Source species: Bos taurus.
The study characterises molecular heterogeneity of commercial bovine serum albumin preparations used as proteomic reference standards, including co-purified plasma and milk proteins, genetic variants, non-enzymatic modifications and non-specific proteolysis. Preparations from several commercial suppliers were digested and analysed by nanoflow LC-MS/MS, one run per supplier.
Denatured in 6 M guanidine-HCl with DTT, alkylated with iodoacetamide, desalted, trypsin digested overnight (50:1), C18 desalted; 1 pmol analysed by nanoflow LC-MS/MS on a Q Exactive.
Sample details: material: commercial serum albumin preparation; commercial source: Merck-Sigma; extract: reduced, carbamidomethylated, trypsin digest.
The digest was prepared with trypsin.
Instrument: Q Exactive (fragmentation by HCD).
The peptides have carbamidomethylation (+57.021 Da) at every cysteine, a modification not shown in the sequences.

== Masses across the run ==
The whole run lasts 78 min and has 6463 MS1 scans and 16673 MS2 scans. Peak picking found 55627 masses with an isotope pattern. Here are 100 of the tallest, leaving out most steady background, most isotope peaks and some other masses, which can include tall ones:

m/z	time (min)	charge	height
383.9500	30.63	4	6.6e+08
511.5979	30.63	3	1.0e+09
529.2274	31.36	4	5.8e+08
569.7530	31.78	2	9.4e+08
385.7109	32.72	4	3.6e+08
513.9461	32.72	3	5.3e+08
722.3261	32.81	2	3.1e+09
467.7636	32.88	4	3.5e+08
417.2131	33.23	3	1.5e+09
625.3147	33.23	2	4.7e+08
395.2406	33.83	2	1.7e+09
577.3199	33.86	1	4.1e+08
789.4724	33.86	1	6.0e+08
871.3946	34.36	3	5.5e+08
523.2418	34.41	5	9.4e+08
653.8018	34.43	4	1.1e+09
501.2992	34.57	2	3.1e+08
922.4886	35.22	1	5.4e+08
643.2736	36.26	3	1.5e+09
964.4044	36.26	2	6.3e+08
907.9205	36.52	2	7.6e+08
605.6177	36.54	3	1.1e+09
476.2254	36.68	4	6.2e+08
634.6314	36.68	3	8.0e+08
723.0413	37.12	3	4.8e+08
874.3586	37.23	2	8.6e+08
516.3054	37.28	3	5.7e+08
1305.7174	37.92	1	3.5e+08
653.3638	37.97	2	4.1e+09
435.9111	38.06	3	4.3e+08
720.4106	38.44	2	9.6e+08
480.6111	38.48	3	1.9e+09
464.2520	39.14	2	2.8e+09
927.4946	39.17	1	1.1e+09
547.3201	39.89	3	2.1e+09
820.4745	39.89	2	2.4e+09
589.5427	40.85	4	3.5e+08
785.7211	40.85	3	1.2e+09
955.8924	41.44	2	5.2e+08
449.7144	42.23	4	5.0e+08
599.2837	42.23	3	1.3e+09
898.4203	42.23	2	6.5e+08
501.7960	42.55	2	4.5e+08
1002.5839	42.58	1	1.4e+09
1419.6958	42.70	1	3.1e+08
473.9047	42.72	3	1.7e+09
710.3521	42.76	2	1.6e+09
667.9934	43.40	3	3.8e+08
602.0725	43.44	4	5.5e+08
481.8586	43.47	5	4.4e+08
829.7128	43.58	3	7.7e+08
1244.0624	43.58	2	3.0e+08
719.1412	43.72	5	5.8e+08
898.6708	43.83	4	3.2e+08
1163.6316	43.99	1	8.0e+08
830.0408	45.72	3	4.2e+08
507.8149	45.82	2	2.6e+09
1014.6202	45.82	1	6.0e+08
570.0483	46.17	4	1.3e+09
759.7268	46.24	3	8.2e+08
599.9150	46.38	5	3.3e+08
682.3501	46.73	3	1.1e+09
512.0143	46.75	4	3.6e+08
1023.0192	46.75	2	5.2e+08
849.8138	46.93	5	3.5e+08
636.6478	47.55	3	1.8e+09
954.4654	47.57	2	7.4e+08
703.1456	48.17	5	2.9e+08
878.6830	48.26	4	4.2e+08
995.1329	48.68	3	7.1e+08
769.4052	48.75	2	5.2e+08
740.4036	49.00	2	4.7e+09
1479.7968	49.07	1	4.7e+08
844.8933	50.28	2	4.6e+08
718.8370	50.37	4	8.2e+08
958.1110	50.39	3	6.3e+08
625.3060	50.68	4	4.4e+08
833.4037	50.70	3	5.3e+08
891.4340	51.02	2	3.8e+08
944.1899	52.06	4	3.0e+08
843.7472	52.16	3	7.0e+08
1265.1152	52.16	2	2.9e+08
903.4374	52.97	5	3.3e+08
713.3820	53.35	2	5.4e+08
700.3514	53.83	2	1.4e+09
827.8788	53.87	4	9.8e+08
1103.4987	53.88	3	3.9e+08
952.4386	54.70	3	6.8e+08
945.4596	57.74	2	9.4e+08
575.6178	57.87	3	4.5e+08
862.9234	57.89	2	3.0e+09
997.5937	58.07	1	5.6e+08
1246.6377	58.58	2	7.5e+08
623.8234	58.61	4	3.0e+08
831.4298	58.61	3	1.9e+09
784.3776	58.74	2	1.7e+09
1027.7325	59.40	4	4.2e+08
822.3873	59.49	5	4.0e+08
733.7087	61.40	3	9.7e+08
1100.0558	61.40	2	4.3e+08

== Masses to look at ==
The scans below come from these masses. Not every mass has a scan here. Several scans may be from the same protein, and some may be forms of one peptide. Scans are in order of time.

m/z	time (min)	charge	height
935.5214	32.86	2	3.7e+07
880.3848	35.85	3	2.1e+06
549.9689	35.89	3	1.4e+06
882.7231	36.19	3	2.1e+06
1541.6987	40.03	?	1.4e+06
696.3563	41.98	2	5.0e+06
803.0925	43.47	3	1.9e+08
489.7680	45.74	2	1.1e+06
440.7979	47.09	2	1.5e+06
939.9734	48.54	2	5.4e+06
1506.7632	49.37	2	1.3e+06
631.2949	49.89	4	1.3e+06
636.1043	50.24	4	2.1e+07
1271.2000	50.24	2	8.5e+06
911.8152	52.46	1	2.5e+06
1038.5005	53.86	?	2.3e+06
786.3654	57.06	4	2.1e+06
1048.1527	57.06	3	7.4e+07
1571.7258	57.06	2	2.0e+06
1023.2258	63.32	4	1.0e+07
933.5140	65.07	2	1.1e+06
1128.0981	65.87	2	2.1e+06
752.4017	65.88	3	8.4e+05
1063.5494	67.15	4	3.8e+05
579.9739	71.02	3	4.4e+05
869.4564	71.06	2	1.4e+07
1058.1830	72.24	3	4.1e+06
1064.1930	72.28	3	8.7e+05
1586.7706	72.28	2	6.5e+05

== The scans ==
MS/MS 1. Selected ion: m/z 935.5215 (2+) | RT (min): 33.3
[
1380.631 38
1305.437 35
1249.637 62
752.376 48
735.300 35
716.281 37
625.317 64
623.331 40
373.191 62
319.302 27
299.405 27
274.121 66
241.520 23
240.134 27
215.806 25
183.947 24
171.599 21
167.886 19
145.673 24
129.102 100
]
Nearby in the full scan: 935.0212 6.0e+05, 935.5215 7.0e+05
Peptide candidates: none found

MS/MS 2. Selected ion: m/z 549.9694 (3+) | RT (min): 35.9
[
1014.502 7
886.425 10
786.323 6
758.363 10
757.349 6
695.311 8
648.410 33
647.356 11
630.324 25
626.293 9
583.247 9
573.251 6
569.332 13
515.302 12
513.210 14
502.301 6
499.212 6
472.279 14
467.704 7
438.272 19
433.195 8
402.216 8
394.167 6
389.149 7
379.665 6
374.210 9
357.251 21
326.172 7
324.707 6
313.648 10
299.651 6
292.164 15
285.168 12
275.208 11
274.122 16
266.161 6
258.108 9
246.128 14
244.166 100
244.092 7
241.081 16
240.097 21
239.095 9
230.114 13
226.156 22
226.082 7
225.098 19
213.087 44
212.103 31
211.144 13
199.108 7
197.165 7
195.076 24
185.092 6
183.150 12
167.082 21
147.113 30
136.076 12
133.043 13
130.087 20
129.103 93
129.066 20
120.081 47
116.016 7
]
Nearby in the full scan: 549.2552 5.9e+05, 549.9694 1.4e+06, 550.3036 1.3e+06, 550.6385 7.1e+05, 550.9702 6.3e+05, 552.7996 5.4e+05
Peptide candidates:
#1 KICLDQQNPLYKK [very strong, 99%]
Source protein: Multifunctional fusion protein (PPBP, F1MD83)
Peak identities:
129.10 → y1-H2O
130.09 → y1-NH3
133.04 → immonium C(cam)
136.08 → immonium Y
147.11 → y1
275.21 → y2
324.71 → y5 2+
402.22 → b3
438.27 → y3
515.30 → b4
630.32 → b5
648.41 → y5

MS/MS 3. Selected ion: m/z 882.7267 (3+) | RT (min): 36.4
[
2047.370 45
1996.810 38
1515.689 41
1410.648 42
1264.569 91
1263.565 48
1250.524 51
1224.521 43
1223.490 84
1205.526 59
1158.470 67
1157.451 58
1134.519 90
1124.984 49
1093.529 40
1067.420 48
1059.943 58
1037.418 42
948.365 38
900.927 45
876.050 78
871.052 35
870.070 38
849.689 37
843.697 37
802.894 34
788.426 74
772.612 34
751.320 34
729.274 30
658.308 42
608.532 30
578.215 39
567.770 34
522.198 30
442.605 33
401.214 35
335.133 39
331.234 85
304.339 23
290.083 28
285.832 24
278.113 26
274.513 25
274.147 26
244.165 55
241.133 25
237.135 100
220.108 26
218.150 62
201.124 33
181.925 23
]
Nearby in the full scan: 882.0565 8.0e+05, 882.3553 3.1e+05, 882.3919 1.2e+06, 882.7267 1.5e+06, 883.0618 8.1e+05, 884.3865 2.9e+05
Peptide candidates:
#1 VHKECCHGDLFECADDRADLAK [weak, 40%]
#2 another sequence or form [weak, 60%]
Peak identities:
201.12 → y2-NH3
218.15 → y2
237.14 → b2
331.23 → y3
567.77 → y10 2+
788.43 → y7
1134.52 → y10
1158.47 → b19 2+
1205.53 → y20 2+
1250.52 → b21 2+
1263.57 → y11
1410.65 → y12

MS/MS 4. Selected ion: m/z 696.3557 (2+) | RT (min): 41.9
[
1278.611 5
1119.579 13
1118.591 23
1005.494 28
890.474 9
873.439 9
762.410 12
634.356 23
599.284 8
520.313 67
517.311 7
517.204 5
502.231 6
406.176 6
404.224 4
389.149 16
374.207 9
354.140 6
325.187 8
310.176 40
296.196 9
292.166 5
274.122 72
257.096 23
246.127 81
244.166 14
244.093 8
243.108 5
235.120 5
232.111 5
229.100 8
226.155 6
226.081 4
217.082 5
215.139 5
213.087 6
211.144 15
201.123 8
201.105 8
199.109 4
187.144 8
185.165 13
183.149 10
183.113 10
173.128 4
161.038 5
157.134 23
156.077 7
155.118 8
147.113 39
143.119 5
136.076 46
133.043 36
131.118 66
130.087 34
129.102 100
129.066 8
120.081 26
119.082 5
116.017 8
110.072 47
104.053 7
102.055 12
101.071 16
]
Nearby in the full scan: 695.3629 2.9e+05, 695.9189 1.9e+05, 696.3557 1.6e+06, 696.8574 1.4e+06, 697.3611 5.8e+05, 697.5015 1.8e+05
Peptide candidates:
#1 ICLDQQNPLYK [very strong, 99%]
Source protein: Multifunctional fusion protein (PPBP, F1MD83)
Peak identities:
101.07 → immonium Q
129.10 → y1-H2O
130.09 → y1-NH3
133.04 → immonium C(cam)
136.08 → immonium Y
147.11 → y1
183.15 → internal PL-CO
211.14 → internal PL
243.11 → internal QN
244.09 → internal DQ
246.13 → a2
274.12 → b2
292.17 → y2-H2O
310.18 → y2
325.19 → internal NPL
374.21 → internal PLY
389.15 → internal CLD
502.23 → b4
517.20 → internal CLDQ
520.31 → y4
634.36 → y5
762.41 → y6
873.44 → y7-NH3
890.47 → y7
1005.49 → y8
1118.59 → y9
1278.61 → y10

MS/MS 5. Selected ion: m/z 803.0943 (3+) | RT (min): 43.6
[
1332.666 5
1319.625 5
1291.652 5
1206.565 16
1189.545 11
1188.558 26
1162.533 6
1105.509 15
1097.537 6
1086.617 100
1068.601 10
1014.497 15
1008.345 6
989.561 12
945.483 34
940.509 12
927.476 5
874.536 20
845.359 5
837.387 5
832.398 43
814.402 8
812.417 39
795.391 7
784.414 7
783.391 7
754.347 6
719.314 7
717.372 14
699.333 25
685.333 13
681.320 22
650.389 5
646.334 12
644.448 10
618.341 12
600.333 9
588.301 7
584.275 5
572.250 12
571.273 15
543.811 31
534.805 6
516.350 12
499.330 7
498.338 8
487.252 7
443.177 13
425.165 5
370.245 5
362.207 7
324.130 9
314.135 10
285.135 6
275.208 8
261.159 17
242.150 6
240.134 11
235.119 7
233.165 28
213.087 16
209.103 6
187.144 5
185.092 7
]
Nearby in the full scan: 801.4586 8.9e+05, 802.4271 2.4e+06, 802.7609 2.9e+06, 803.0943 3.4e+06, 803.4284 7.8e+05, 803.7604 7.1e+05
Peptide candidates: unidentified
Some peaks fit a peptide that may have been co-isolated: LFTFHADICTLPDTEKQIKK (3+, m/z 802.43): b2 261.16, y2 275.21, b3 362.21, y4 516.35, y5 644.45, b5 646.33, b6 717.37, b7 832.40, y7 874.54, b8 945.48, y8 989.56, y9 1086.62, b9 1105.51, b10 1206.57

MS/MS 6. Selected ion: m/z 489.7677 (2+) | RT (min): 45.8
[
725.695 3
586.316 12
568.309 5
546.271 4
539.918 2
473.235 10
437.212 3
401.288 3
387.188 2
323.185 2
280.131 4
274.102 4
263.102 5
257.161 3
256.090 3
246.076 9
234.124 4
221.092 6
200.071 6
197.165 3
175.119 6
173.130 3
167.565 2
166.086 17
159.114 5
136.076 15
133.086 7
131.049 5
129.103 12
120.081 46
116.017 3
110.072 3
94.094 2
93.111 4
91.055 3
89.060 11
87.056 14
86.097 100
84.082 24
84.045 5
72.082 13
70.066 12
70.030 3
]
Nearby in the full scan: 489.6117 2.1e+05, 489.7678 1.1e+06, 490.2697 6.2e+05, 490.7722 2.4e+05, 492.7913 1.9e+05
Peptide candidates:
#1 KAGTDLLNF [very strong, 99%]
Source protein: Apolipoprotein A-II (APOA2, P81644)
Peak identities:
84.08 → immonium K-NH3
86.10 → immonium L/I
87.06 → immonium N
120.08 → immonium F
166.09 → y1
257.16 → b3
263.10 → y2-NH3
274.10 → internal GTD
280.13 → y2
387.19 → internal GTDL
473.24 → b5
568.31 → b6-H2O
586.32 → b6

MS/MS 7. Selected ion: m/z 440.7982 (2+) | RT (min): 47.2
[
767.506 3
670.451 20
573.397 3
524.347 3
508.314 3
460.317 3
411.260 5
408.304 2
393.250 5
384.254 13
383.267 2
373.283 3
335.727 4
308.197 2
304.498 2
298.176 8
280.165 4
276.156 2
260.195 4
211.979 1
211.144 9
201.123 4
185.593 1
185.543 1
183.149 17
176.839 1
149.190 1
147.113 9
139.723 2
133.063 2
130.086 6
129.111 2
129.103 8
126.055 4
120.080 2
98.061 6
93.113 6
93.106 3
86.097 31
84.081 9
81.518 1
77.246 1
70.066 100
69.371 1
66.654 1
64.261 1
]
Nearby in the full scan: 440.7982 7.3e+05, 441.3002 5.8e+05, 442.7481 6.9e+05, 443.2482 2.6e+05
Peptide candidates:
#1 LPPLSLLK [very strong, 99%]
Source protein: Alpha-2-antiplasmin (SERPINF2, P28800)
Peak identities:
70.07 → immonium P
84.08 → immonium K-NH3
86.10 → immonium L/I
129.10 → y1-H2O
130.09 → y1-NH3
147.11 → y1
183.15 → a2
201.12 → internal LS
211.14 → b2
260.20 → y2
280.17 → internal PLS-H2O
298.18 → internal PLS
308.20 → b3
335.73 → y6 2+
373.28 → y3
384.25 → y7 2+
411.26 → internal PLSL
460.32 → y4
508.31 → b5
524.35 → internal PLSLL
573.40 → y5
670.45 → y6
767.51 → y7

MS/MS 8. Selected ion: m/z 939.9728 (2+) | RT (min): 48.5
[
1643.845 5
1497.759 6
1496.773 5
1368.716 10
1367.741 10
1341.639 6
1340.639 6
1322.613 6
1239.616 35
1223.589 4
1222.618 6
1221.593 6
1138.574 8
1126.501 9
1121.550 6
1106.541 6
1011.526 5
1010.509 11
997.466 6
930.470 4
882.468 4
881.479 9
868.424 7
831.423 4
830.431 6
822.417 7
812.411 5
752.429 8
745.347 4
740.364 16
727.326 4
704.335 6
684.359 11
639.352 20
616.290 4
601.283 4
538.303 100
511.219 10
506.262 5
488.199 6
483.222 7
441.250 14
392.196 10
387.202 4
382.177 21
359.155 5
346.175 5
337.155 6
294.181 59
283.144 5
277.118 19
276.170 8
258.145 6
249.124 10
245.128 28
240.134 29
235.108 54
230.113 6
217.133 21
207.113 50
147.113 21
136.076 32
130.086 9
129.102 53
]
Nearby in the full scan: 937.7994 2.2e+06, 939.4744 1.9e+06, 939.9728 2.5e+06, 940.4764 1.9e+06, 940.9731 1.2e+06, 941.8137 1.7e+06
Peptide candidates:
#1 AYFEKTQEELTPFFK with an M+1 precursor [very strong, 99%]
Source protein: Apolipoprotein A-II (APOA2, P81644)
Peak identities:
129.10 → y1-H2O
130.09 → y1-NH3
136.08 → immonium Y
147.11 → y1
207.11 → a2
217.13 → internal PF-CO
230.11 → internal TQ
235.11 → b2
240.13 → internal EK-H2O
245.13 → internal PF
249.12 → internal FE-CO
258.15 → internal EK
276.17 → y2-H2O
277.12 → internal FE
294.18 → y2
346.18 → internal TPF
359.16 → internal TQE
382.18 → b3
392.20 → internal PFF
441.25 → y3
483.22 → a4
488.20 → internal TQEE
506.26 → internal FEKT
511.22 → b4
538.30 → y4
639.35 → y5
684.36 → y11 2+
740.36 → b6
752.43 → y6
822.42 → y13 2+
868.42 → b7
881.48 → y7
930.47 → parent-H2O 2+
997.47 → b8
1010.51 → y8
1121.55 → y9-NH3
1126.50 → b9
1138.57 → y9
1221.59 → b10-H2O
1222.62 → y10-NH3
1239.62 → y10
1322.61 → b11-H2O
1340.64 → b11
1341.64 → b11 isotope
1367.74 → y11
1496.77 → y12
1643.85 → y13

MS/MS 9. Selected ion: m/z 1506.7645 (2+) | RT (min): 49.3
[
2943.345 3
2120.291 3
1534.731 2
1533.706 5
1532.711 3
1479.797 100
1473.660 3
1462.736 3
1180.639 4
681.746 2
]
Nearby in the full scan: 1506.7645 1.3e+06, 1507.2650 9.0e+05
Peptide candidates: no peptide assigned

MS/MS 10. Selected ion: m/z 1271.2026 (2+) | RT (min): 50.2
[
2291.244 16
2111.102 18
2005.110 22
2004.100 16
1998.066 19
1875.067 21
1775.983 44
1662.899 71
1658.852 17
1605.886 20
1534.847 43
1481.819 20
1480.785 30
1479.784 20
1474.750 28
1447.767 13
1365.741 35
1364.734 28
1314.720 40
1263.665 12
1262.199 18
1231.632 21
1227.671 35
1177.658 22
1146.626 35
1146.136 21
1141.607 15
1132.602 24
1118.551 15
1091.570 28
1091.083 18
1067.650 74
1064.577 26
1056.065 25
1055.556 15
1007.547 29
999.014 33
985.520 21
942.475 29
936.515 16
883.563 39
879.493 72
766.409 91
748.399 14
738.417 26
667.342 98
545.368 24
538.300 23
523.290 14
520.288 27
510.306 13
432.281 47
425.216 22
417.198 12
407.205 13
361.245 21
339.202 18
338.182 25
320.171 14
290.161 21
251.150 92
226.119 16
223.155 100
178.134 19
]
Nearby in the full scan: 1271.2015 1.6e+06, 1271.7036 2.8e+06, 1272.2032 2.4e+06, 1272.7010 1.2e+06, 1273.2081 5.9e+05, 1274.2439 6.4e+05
Peptide candidates:
#1 HISSLEVIGAGLHCPSPQLIATLK [very strong, 99%]
Source protein: Multifunctional fusion protein (PPBP, F1MD83)
Peak identities:
223.16 → a2
226.12 → internal PQ
251.15 → b2
320.17 → b3-H2O
338.18 → b3
339.20 → internal PQL
361.25 → y3
407.21 → b4-H2O
417.20 → internal SSLE
425.22 → b4
432.28 → y4
510.31 → a5
520.29 → b5-H2O
523.29 → internal PSPQL
538.30 → b5
545.37 → y5
667.34 → b6
738.42 → a7
748.40 → b7-H2O
766.41 → b7
879.49 → b8
883.56 → y8
936.52 → b9
942.48 → b18 2+
999.01 → b19 2+
1007.55 → b10
1055.56 → b20 2+
1056.07 → b20 2+ isotope
1064.58 → b11
1067.65 → y10
1091.08 → b21 2+
1132.60 → b22-H2O 2+
1141.61 → b22 2+
1146.14 → y22 2+
1177.66 → b12
1227.67 → y11
1262.20 → parent-H2O 2+
1314.72 → b13
1364.73 → y12
1365.74 → y12 isotope
1474.75 → b14
1534.85 → y14
1605.89 → y15
1658.85 → b16
1662.90 → y16
1775.98 → y17
1875.07 → y18
2004.10 → y19
2005.11 → y19 isotope
2291.24 → y22

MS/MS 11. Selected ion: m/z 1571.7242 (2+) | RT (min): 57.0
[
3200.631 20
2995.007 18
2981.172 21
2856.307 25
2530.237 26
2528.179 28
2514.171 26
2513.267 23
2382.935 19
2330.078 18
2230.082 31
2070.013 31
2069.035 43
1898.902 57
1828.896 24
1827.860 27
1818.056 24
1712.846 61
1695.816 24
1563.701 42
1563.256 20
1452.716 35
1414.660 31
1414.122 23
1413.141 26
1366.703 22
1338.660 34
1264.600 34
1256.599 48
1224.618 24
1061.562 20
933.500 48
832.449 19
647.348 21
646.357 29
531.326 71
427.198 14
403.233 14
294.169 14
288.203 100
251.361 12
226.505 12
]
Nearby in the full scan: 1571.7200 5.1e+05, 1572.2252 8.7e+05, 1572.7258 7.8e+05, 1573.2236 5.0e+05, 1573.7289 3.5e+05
Peptide candidates:
#1 FGSYCPTTCGIADFLNNYQTSVDKDLR [very strong, 99%]
Source protein: Fibrinogen gamma-B chain (FGG, P12799)
Peak identities:
288.20 → y2
403.23 → y3
531.33 → y4
646.36 → y5
832.45 → y7
933.50 → y8
1061.56 → y9
1224.62 → y10
1264.60 → y22 2+
1338.66 → y11
1452.72 → y12
1695.82 → y14-NH3
1712.85 → y14
1827.86 → y15
1898.90 → y16
2069.04 → y18
2330.08 → y20
2528.18 → y22

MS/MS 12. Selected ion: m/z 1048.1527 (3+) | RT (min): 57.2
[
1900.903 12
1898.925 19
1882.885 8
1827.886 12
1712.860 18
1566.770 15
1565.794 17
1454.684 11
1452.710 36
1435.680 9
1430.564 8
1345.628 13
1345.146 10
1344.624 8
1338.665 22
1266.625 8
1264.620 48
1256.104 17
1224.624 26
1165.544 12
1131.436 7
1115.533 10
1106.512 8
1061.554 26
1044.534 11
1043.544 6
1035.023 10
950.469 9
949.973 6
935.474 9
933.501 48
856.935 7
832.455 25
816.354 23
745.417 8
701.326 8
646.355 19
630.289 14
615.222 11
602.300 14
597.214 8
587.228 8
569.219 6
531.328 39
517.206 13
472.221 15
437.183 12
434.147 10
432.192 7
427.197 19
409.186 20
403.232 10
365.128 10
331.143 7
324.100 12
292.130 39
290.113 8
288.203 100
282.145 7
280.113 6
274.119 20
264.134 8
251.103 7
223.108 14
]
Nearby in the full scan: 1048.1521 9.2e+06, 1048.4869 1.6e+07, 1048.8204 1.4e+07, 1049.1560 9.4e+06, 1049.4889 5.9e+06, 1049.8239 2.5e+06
The same neutral mass as scan 11, in a different charge state and at about the same time. Recurring here: that scan's y9, y10, y11, y12, y14, y15, y16 and y22 2+.
Peptide candidates:
#1 FGSYCPTTCGIADFLNNYQTSVDKDLR [very strong, 99%]
Source protein: Fibrinogen gamma-B chain (FGG, P12799)
Peak identities:
223.11 → internal SY-CO
251.10 → internal SY
264.13 → a3
274.12 → b3-H2O
288.20 → y2
292.13 → b3
324.10 → internal YC
331.14 → internal CGI
403.23 → y3
432.19 → internal TCGI
437.18 → b4-H2O
517.21 → internal PTTCG
531.33 → y4
587.23 → a5
597.21 → b5-H2O
615.22 → b5
630.29 → internal PTTCGI
646.36 → y5
745.42 → y6
832.46 → y7
856.94 → y14 2+
933.50 → y8
949.97 → y16 2+
950.47 → y16 2+ isotope
1035.02 → y18 2+
1043.54 → y9-H2O
1044.53 → y9-NH3
1061.55 → y9
1106.51 → y19-NH3 2+
1131.44 → b10
1224.62 → y10
1256.10 → y22-NH3 2+
1264.62 → y22 2+
1338.67 → y11
1344.62 → y23 2+
1430.56 → b13
1435.68 → y12-NH3
1452.71 → y12
1565.79 → y13
1712.86 → y14
1827.89 → y15
1898.93 → y16

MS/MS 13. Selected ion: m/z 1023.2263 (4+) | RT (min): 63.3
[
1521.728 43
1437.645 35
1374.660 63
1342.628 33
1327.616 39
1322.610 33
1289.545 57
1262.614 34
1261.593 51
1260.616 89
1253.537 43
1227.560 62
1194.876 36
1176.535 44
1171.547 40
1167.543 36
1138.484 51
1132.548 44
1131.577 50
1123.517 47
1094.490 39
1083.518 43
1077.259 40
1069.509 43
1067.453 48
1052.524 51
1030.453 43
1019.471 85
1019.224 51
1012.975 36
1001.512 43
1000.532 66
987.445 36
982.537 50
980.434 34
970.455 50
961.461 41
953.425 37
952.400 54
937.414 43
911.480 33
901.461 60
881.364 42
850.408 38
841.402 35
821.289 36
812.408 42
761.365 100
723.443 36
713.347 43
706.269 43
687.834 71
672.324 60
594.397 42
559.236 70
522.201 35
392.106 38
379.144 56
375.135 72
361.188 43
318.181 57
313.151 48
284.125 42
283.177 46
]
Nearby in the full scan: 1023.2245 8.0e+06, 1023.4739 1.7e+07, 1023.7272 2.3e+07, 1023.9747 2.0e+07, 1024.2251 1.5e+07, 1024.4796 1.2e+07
Peptide candidates: not identified

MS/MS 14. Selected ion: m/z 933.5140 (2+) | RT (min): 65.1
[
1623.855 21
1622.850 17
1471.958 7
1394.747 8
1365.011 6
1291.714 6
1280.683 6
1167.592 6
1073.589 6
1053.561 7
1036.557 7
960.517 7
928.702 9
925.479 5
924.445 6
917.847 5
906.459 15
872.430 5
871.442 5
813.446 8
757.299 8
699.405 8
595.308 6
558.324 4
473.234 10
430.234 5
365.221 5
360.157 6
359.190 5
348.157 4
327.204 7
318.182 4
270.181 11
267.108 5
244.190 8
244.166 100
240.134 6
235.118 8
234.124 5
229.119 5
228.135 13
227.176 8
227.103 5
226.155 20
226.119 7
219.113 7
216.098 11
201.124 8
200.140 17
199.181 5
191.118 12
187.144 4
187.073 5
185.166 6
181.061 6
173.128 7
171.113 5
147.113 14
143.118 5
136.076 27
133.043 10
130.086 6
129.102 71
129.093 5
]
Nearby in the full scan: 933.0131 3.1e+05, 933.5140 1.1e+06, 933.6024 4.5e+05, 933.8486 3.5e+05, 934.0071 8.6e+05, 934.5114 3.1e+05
Peptide candidates:
#1 KAGTDLLNFLSSFIDPK [strong, 90%]
Source protein: Apolipoprotein A-II (APOA2, P81644)
Peak identities:
129.10 → y1-H2O
130.09 → y1-NH3
147.11 → y1
200.14 → b2
226.16 → y2-H2O
240.13 → b3-NH3
244.17 → y2
359.19 → y3
473.23 → b5
699.41 → b7
813.45 → b8
960.52 → b9
1053.56 → y9
1073.59 → b10
1167.59 → y10
1280.68 → y11
1394.75 → b13
1622.85 → b15
1623.86 → b15 isotope

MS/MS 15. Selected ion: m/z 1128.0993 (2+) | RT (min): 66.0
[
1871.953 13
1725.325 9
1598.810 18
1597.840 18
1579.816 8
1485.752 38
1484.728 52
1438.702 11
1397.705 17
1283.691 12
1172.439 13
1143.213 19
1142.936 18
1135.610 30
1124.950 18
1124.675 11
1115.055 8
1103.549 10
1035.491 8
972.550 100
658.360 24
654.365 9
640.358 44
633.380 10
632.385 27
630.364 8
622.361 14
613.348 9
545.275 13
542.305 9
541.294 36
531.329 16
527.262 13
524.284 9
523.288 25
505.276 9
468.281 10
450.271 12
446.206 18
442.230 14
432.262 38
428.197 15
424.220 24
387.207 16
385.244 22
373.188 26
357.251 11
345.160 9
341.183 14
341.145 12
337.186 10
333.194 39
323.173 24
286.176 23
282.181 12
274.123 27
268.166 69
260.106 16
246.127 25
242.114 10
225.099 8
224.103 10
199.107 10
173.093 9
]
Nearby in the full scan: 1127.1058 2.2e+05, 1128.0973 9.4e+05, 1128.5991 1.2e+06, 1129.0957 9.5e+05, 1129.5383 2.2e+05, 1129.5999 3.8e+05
Peptide candidates:
#1 ATLVCLISDFYPGSVTVVWK [very strong, 99%]
Source protein: IGL@ protein (IGL@, Q3T101)
Peak identities:
173.09 → b2
224.10 → internal PGS-H2O
242.11 → internal PGS
246.13 → internal CL-CO
260.11 → internal VC
268.17 → b3-H2O
274.12 → internal CL
286.18 → b3
333.19 → y2
341.18 → internal PGSV
357.25 → a4
373.19 → internal LVC
385.24 → b4
387.21 → internal CLI
432.26 → y3
442.23 → internal PGSVT
527.26 → b5-H2O
531.33 → y4
541.29 → internal PGSVTV
545.28 → b5
630.36 → a6
632.39 → y5
640.36 → b6-H2O
658.36 → b6
972.55 → y9
1135.61 → y10
1397.71 → y12
1484.73 → y13
1579.82 → y14-H2O
1597.84 → y14

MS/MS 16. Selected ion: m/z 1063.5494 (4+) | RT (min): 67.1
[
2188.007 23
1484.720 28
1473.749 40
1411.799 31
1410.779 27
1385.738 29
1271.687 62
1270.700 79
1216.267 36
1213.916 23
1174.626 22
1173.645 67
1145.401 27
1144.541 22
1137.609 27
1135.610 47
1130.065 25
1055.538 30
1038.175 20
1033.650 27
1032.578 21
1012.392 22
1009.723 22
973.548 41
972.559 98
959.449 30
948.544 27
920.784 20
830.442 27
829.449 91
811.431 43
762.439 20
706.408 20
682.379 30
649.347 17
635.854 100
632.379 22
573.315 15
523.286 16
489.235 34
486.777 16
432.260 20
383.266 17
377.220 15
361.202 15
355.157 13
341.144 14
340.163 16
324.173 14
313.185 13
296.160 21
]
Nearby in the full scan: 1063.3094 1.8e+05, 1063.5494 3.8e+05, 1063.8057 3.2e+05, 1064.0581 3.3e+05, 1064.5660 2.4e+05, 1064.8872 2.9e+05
Peptide candidates:
#1 SPPSVTLFPPSTEELN(+0.98)GNKATLVCLISDFYPGSVTVVWK [very weak, 35%]
#2 SPPSVTLFPPSTEELNGNKATLVCLISDFYPGSVTVVWK with an M+1 precursor [very weak, 15%]
#3 SPPSVTLFPPSTEELNGN(+0.98)KATLVCLISDFYPGSVTVVWK [very weak, 5%]
#4 another sequence or form [weak, 45%]
The extra dalton could be deamidation or an isotope peak.
Source protein: IGL@ protein (IGL@, Q3T101), if the peptide is right
Peak identities (top candidate):
432.26 → y3
486.78 → y9 2+
632.38 → y5
682.38 → b7
811.43 → b8-H2O
829.45 → b8
972.56 → y9
1135.61 → y10
1484.72 → y13

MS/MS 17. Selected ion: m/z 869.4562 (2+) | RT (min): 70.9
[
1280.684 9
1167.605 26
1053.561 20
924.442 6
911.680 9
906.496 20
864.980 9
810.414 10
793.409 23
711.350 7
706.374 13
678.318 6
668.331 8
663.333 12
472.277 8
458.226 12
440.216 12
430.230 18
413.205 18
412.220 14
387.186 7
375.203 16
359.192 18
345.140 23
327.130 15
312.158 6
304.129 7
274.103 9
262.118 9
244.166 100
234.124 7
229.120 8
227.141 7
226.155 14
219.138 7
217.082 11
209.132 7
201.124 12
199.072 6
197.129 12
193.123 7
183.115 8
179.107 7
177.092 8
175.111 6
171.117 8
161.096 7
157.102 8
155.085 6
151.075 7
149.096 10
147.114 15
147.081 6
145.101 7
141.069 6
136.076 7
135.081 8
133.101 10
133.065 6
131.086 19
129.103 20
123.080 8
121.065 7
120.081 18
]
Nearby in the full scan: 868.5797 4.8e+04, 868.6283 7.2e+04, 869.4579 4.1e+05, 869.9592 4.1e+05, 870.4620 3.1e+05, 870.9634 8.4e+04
Against scan 14, this peptide measures about 128.12 Da lighter. Shared peaks include scan 14's y1, y2, y3, y9, y10 and y11.
Peptide candidates:
#1 AGTDLLNFLSSFIDPK [very strong, 99%]
Source protein: Apolipoprotein A-II (APOA2, P81644)
Peak identities:
120.08 → immonium F
129.10 → y1-H2O
147.11 → y1
199.07 → internal TD-H2O
201.12 → internal LS
217.08 → internal TD
226.16 → y2-H2O
227.14 → y2-NH3
229.12 → internal DL
234.12 → internal NF-CO
244.17 → y2
262.12 → internal NF
274.10 → internal GTD
327.13 → b4-H2O
345.14 → b4
359.19 → y3
375.20 → internal LNF
387.19 → internal GTDL
430.23 → a5
440.22 → b5-H2O
458.23 → b5
472.28 → y4
668.33 → b7-NH3
706.37 → y6
793.41 → y7
906.50 → y8
1053.56 → y9
1167.61 → y10
1280.68 → y11

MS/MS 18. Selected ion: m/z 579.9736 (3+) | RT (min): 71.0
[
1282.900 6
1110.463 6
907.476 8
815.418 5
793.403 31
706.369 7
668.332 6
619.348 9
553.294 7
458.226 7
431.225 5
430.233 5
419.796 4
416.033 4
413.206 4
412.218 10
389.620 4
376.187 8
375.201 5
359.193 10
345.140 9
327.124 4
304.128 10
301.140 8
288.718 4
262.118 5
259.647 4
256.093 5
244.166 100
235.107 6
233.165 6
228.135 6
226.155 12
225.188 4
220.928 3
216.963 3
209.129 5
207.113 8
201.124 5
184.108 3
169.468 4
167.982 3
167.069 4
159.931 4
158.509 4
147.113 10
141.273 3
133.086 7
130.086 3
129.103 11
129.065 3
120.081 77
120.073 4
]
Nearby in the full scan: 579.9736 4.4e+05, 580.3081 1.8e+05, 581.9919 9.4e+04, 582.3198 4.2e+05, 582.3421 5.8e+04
The same neutral mass as scan 17, in a different charge state and at about the same time. The peaks in common include scan 17's b4, b5, y1, y2, y3, y6 and y7.
Peptide candidates:
#1 AGTDLLNFLSSFIDPK [very strong, 99%]
Source protein: Apolipoprotein A-II (APOA2, P81644)
Peak identities:
120.08 → immonium F
129.07 → b2
129.10 → y1-H2O
130.09 → y1-NH3
147.11 → y1
201.12 → internal LS
207.11 → internal SF-CO
226.16 → y2-H2O
228.14 → internal LN
235.11 → internal SF
244.17 → y2
262.12 → internal NF
327.12 → b4-H2O
345.14 → b4
359.19 → y3
375.20 → internal LNF
376.19 → internal FID
430.23 → a5
458.23 → b5
553.29 → b6-H2O
619.35 → y5
668.33 → b7-NH3
706.37 → y6
793.40 → y7

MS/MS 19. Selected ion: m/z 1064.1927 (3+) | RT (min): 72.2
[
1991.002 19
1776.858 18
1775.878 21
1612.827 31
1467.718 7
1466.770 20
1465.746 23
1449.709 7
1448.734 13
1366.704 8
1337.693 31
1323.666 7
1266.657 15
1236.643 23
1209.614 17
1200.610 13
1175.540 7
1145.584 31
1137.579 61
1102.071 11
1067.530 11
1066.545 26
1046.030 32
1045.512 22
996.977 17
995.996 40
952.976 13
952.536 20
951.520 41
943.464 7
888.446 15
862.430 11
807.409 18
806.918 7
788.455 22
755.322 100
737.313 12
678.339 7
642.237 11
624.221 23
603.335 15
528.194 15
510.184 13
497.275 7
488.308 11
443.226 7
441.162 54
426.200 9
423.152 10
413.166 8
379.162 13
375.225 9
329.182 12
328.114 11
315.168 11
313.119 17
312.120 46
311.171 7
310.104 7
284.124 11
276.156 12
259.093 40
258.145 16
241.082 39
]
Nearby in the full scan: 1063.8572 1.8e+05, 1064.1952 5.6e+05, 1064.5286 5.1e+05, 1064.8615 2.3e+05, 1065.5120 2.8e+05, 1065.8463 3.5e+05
Peptide candidates:
#1 QAEESNLQSLVSQYFQTVADYGKDLVEK with an M+1 precursor [weak, 50%]
#2 Q(+0.98)AEESNLQSLVSQYFQTVADYGKDLVEK [weak, 40%]
#3 QAEESN(+0.98)LQSLVSQYFQTVADYGKDLVEK [very weak, 10%]
The extra dalton could be deamidation or an isotope peak.
Source protein: Apolipoprotein A-II (APOA2, P81644)
Peak identities (top candidate):
241.08 → internal EE-H2O
258.15 → y2-H2O
259.09 → internal EE
276.16 → y2
311.17 → internal LQS-H2O
312.12 → b3-NH3
315.17 → internal SNL
329.18 → internal LQS
375.23 → y3
379.16 → internal SQY
441.16 → b4-NH3
443.23 → internal SNLQ
488.31 → y4
528.19 → b5-NH3
603.34 → y5
642.24 → b6-NH3
755.32 → b7-NH3
788.46 → y7
806.92 → y14 2+
888.45 → y15 2+
943.46 → y16-H2O 2+
951.52 → y8
996.00 → y17 2+
1045.51 → y18 2+
1066.55 → y9
1102.07 → y19 2+
1137.58 → y10
1145.58 → y20 2+
1200.61 → y21-H2O 2+
1209.61 → y21 2+
1236.64 → y11
1337.69 → y12
1366.70 → y24 2+
1448.73 → y13-NH3
1465.75 → y13
1612.83 → y14
1775.88 → y15
1991.00 → y17

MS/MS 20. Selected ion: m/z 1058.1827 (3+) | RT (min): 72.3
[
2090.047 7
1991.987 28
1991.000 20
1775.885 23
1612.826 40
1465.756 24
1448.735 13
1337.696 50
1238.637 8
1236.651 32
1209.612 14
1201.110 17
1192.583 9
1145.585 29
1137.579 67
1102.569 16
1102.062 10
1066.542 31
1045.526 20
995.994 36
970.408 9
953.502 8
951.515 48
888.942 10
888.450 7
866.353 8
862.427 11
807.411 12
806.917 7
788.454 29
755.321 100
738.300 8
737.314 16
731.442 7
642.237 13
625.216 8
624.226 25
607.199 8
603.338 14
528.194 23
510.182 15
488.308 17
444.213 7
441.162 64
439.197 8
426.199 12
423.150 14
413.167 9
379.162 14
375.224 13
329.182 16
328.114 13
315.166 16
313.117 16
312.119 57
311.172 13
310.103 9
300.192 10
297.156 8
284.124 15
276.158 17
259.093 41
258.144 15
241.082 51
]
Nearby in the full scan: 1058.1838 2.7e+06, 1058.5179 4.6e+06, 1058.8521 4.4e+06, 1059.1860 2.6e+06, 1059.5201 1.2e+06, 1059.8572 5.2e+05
Peptide candidates:
#1 (-17.03)-QAEESNLQSLVSQYFQTVADYGKDLVEK [very strong, 98%]
Source protein: Apolipoprotein A-II (APOA2, P81644)
Peak identities:
241.08 → internal EE-H2O
258.14 → y2-H2O
259.09 → internal EE
276.16 → y2
284.12 → a3
297.16 → internal SNL-H2O
300.19 → internal SLV
311.17 → internal LQS-H2O
312.12 → b3
315.17 → internal SNL
329.18 → internal LQS
375.22 → y3
379.16 → internal SQY
413.17 → a4
423.15 → b4-H2O
439.20 → internal QYF
441.16 → b4
488.31 → y4
510.18 → b5-H2O
528.19 → b5
603.34 → y5
624.23 → b6-H2O
625.22 → b6-NH3
642.24 → b6
737.31 → b7-H2O
738.30 → b7-NH3
755.32 → b7
788.45 → y7
806.92 → y14 2+
807.41 → y14 2+ isotope
866.35 → b8-NH3
888.45 → y15 2+
951.52 → y8
970.41 → b9
995.99 → y17 2+
1045.53 → y18 2+
1066.54 → y9
1102.06 → y19 2+
1102.57 → y19 2+ isotope
1137.58 → y10
1145.59 → y20 2+
1201.11 → y21-NH3 2+
1209.61 → y21 2+
1236.65 → y11
1337.70 → y12
1448.74 → y13-NH3
1465.76 → y13
1612.83 → y14
1775.89 → y15
2090.05 → y18

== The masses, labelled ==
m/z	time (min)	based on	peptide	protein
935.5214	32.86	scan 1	not assigned	-
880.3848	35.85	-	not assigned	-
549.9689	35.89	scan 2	KICLDQQNPLYKK	PPBP
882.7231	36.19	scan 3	VHKECCHGDLFECADDRADLAK (only a guess)	-
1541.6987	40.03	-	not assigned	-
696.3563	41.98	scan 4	ICLDQQNPLYK	PPBP
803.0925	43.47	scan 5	not assigned	-
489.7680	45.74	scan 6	KAGTDLLNF	APOA2
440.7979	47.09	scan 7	LPPLSLLK	SERPINF2
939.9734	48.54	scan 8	AYFEKTQEELTPFFK with an M+1 precursor	APOA2
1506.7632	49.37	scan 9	not assigned	-
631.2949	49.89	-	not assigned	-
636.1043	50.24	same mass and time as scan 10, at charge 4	HISSLEVIGAGLHCPSPQLIATLK	PPBP
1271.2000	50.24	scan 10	HISSLEVIGAGLHCPSPQLIATLK	PPBP
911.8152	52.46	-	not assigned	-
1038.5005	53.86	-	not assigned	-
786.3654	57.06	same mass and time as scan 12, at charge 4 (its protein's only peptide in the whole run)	FGSYCPTTCGIADFLNNYQTSVDKDLR	FGG (rests on one peptide)
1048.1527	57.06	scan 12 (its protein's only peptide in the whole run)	FGSYCPTTCGIADFLNNYQTSVDKDLR	FGG (rests on one peptide)
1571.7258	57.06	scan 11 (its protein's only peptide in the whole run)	FGSYCPTTCGIADFLNNYQTSVDKDLR	FGG (rests on one peptide)
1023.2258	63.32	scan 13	not assigned	-
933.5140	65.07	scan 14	KAGTDLLNFLSSFIDPK	APOA2
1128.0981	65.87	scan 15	ATLVCLISDFYPGSVTVVWK	IGL@
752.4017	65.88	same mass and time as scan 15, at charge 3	ATLVCLISDFYPGSVTVVWK	IGL@
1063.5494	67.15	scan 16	SPPSVTLFPPSTEELN(+0.98)GNKATLVCLISDFYPGSVTVVWK (only a guess)	IGL@, if the peptide is right
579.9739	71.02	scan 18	AGTDLLNFLSSFIDPK	APOA2
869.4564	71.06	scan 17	AGTDLLNFLSSFIDPK	APOA2
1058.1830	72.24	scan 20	(-17.03)-QAEESNLQSLVSQYFQTVADYGKDLVEK	APOA2
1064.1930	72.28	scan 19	QAEESNLQSLVSQYFQTVADYGKDLVEK with an M+1 precursor (uncertain)	APOA2
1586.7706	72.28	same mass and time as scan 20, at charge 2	(-17.03)-QAEESNLQSLVSQYFQTVADYGKDLVEK	APOA2

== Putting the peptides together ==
- Scans 2, 4 and 10: 3 peptides of Multifunctional fusion protein (PPBP, F1MD83). These scans cover residues 248-271 and 275-287 of its 295 residues.
- Scans 6, 8, 14, 17, 18, 19 and 20: 5 peptides of Apolipoprotein A-II (APOA2, P81644). These scans cover residues 24-51 and 63-94 of its 100 residues.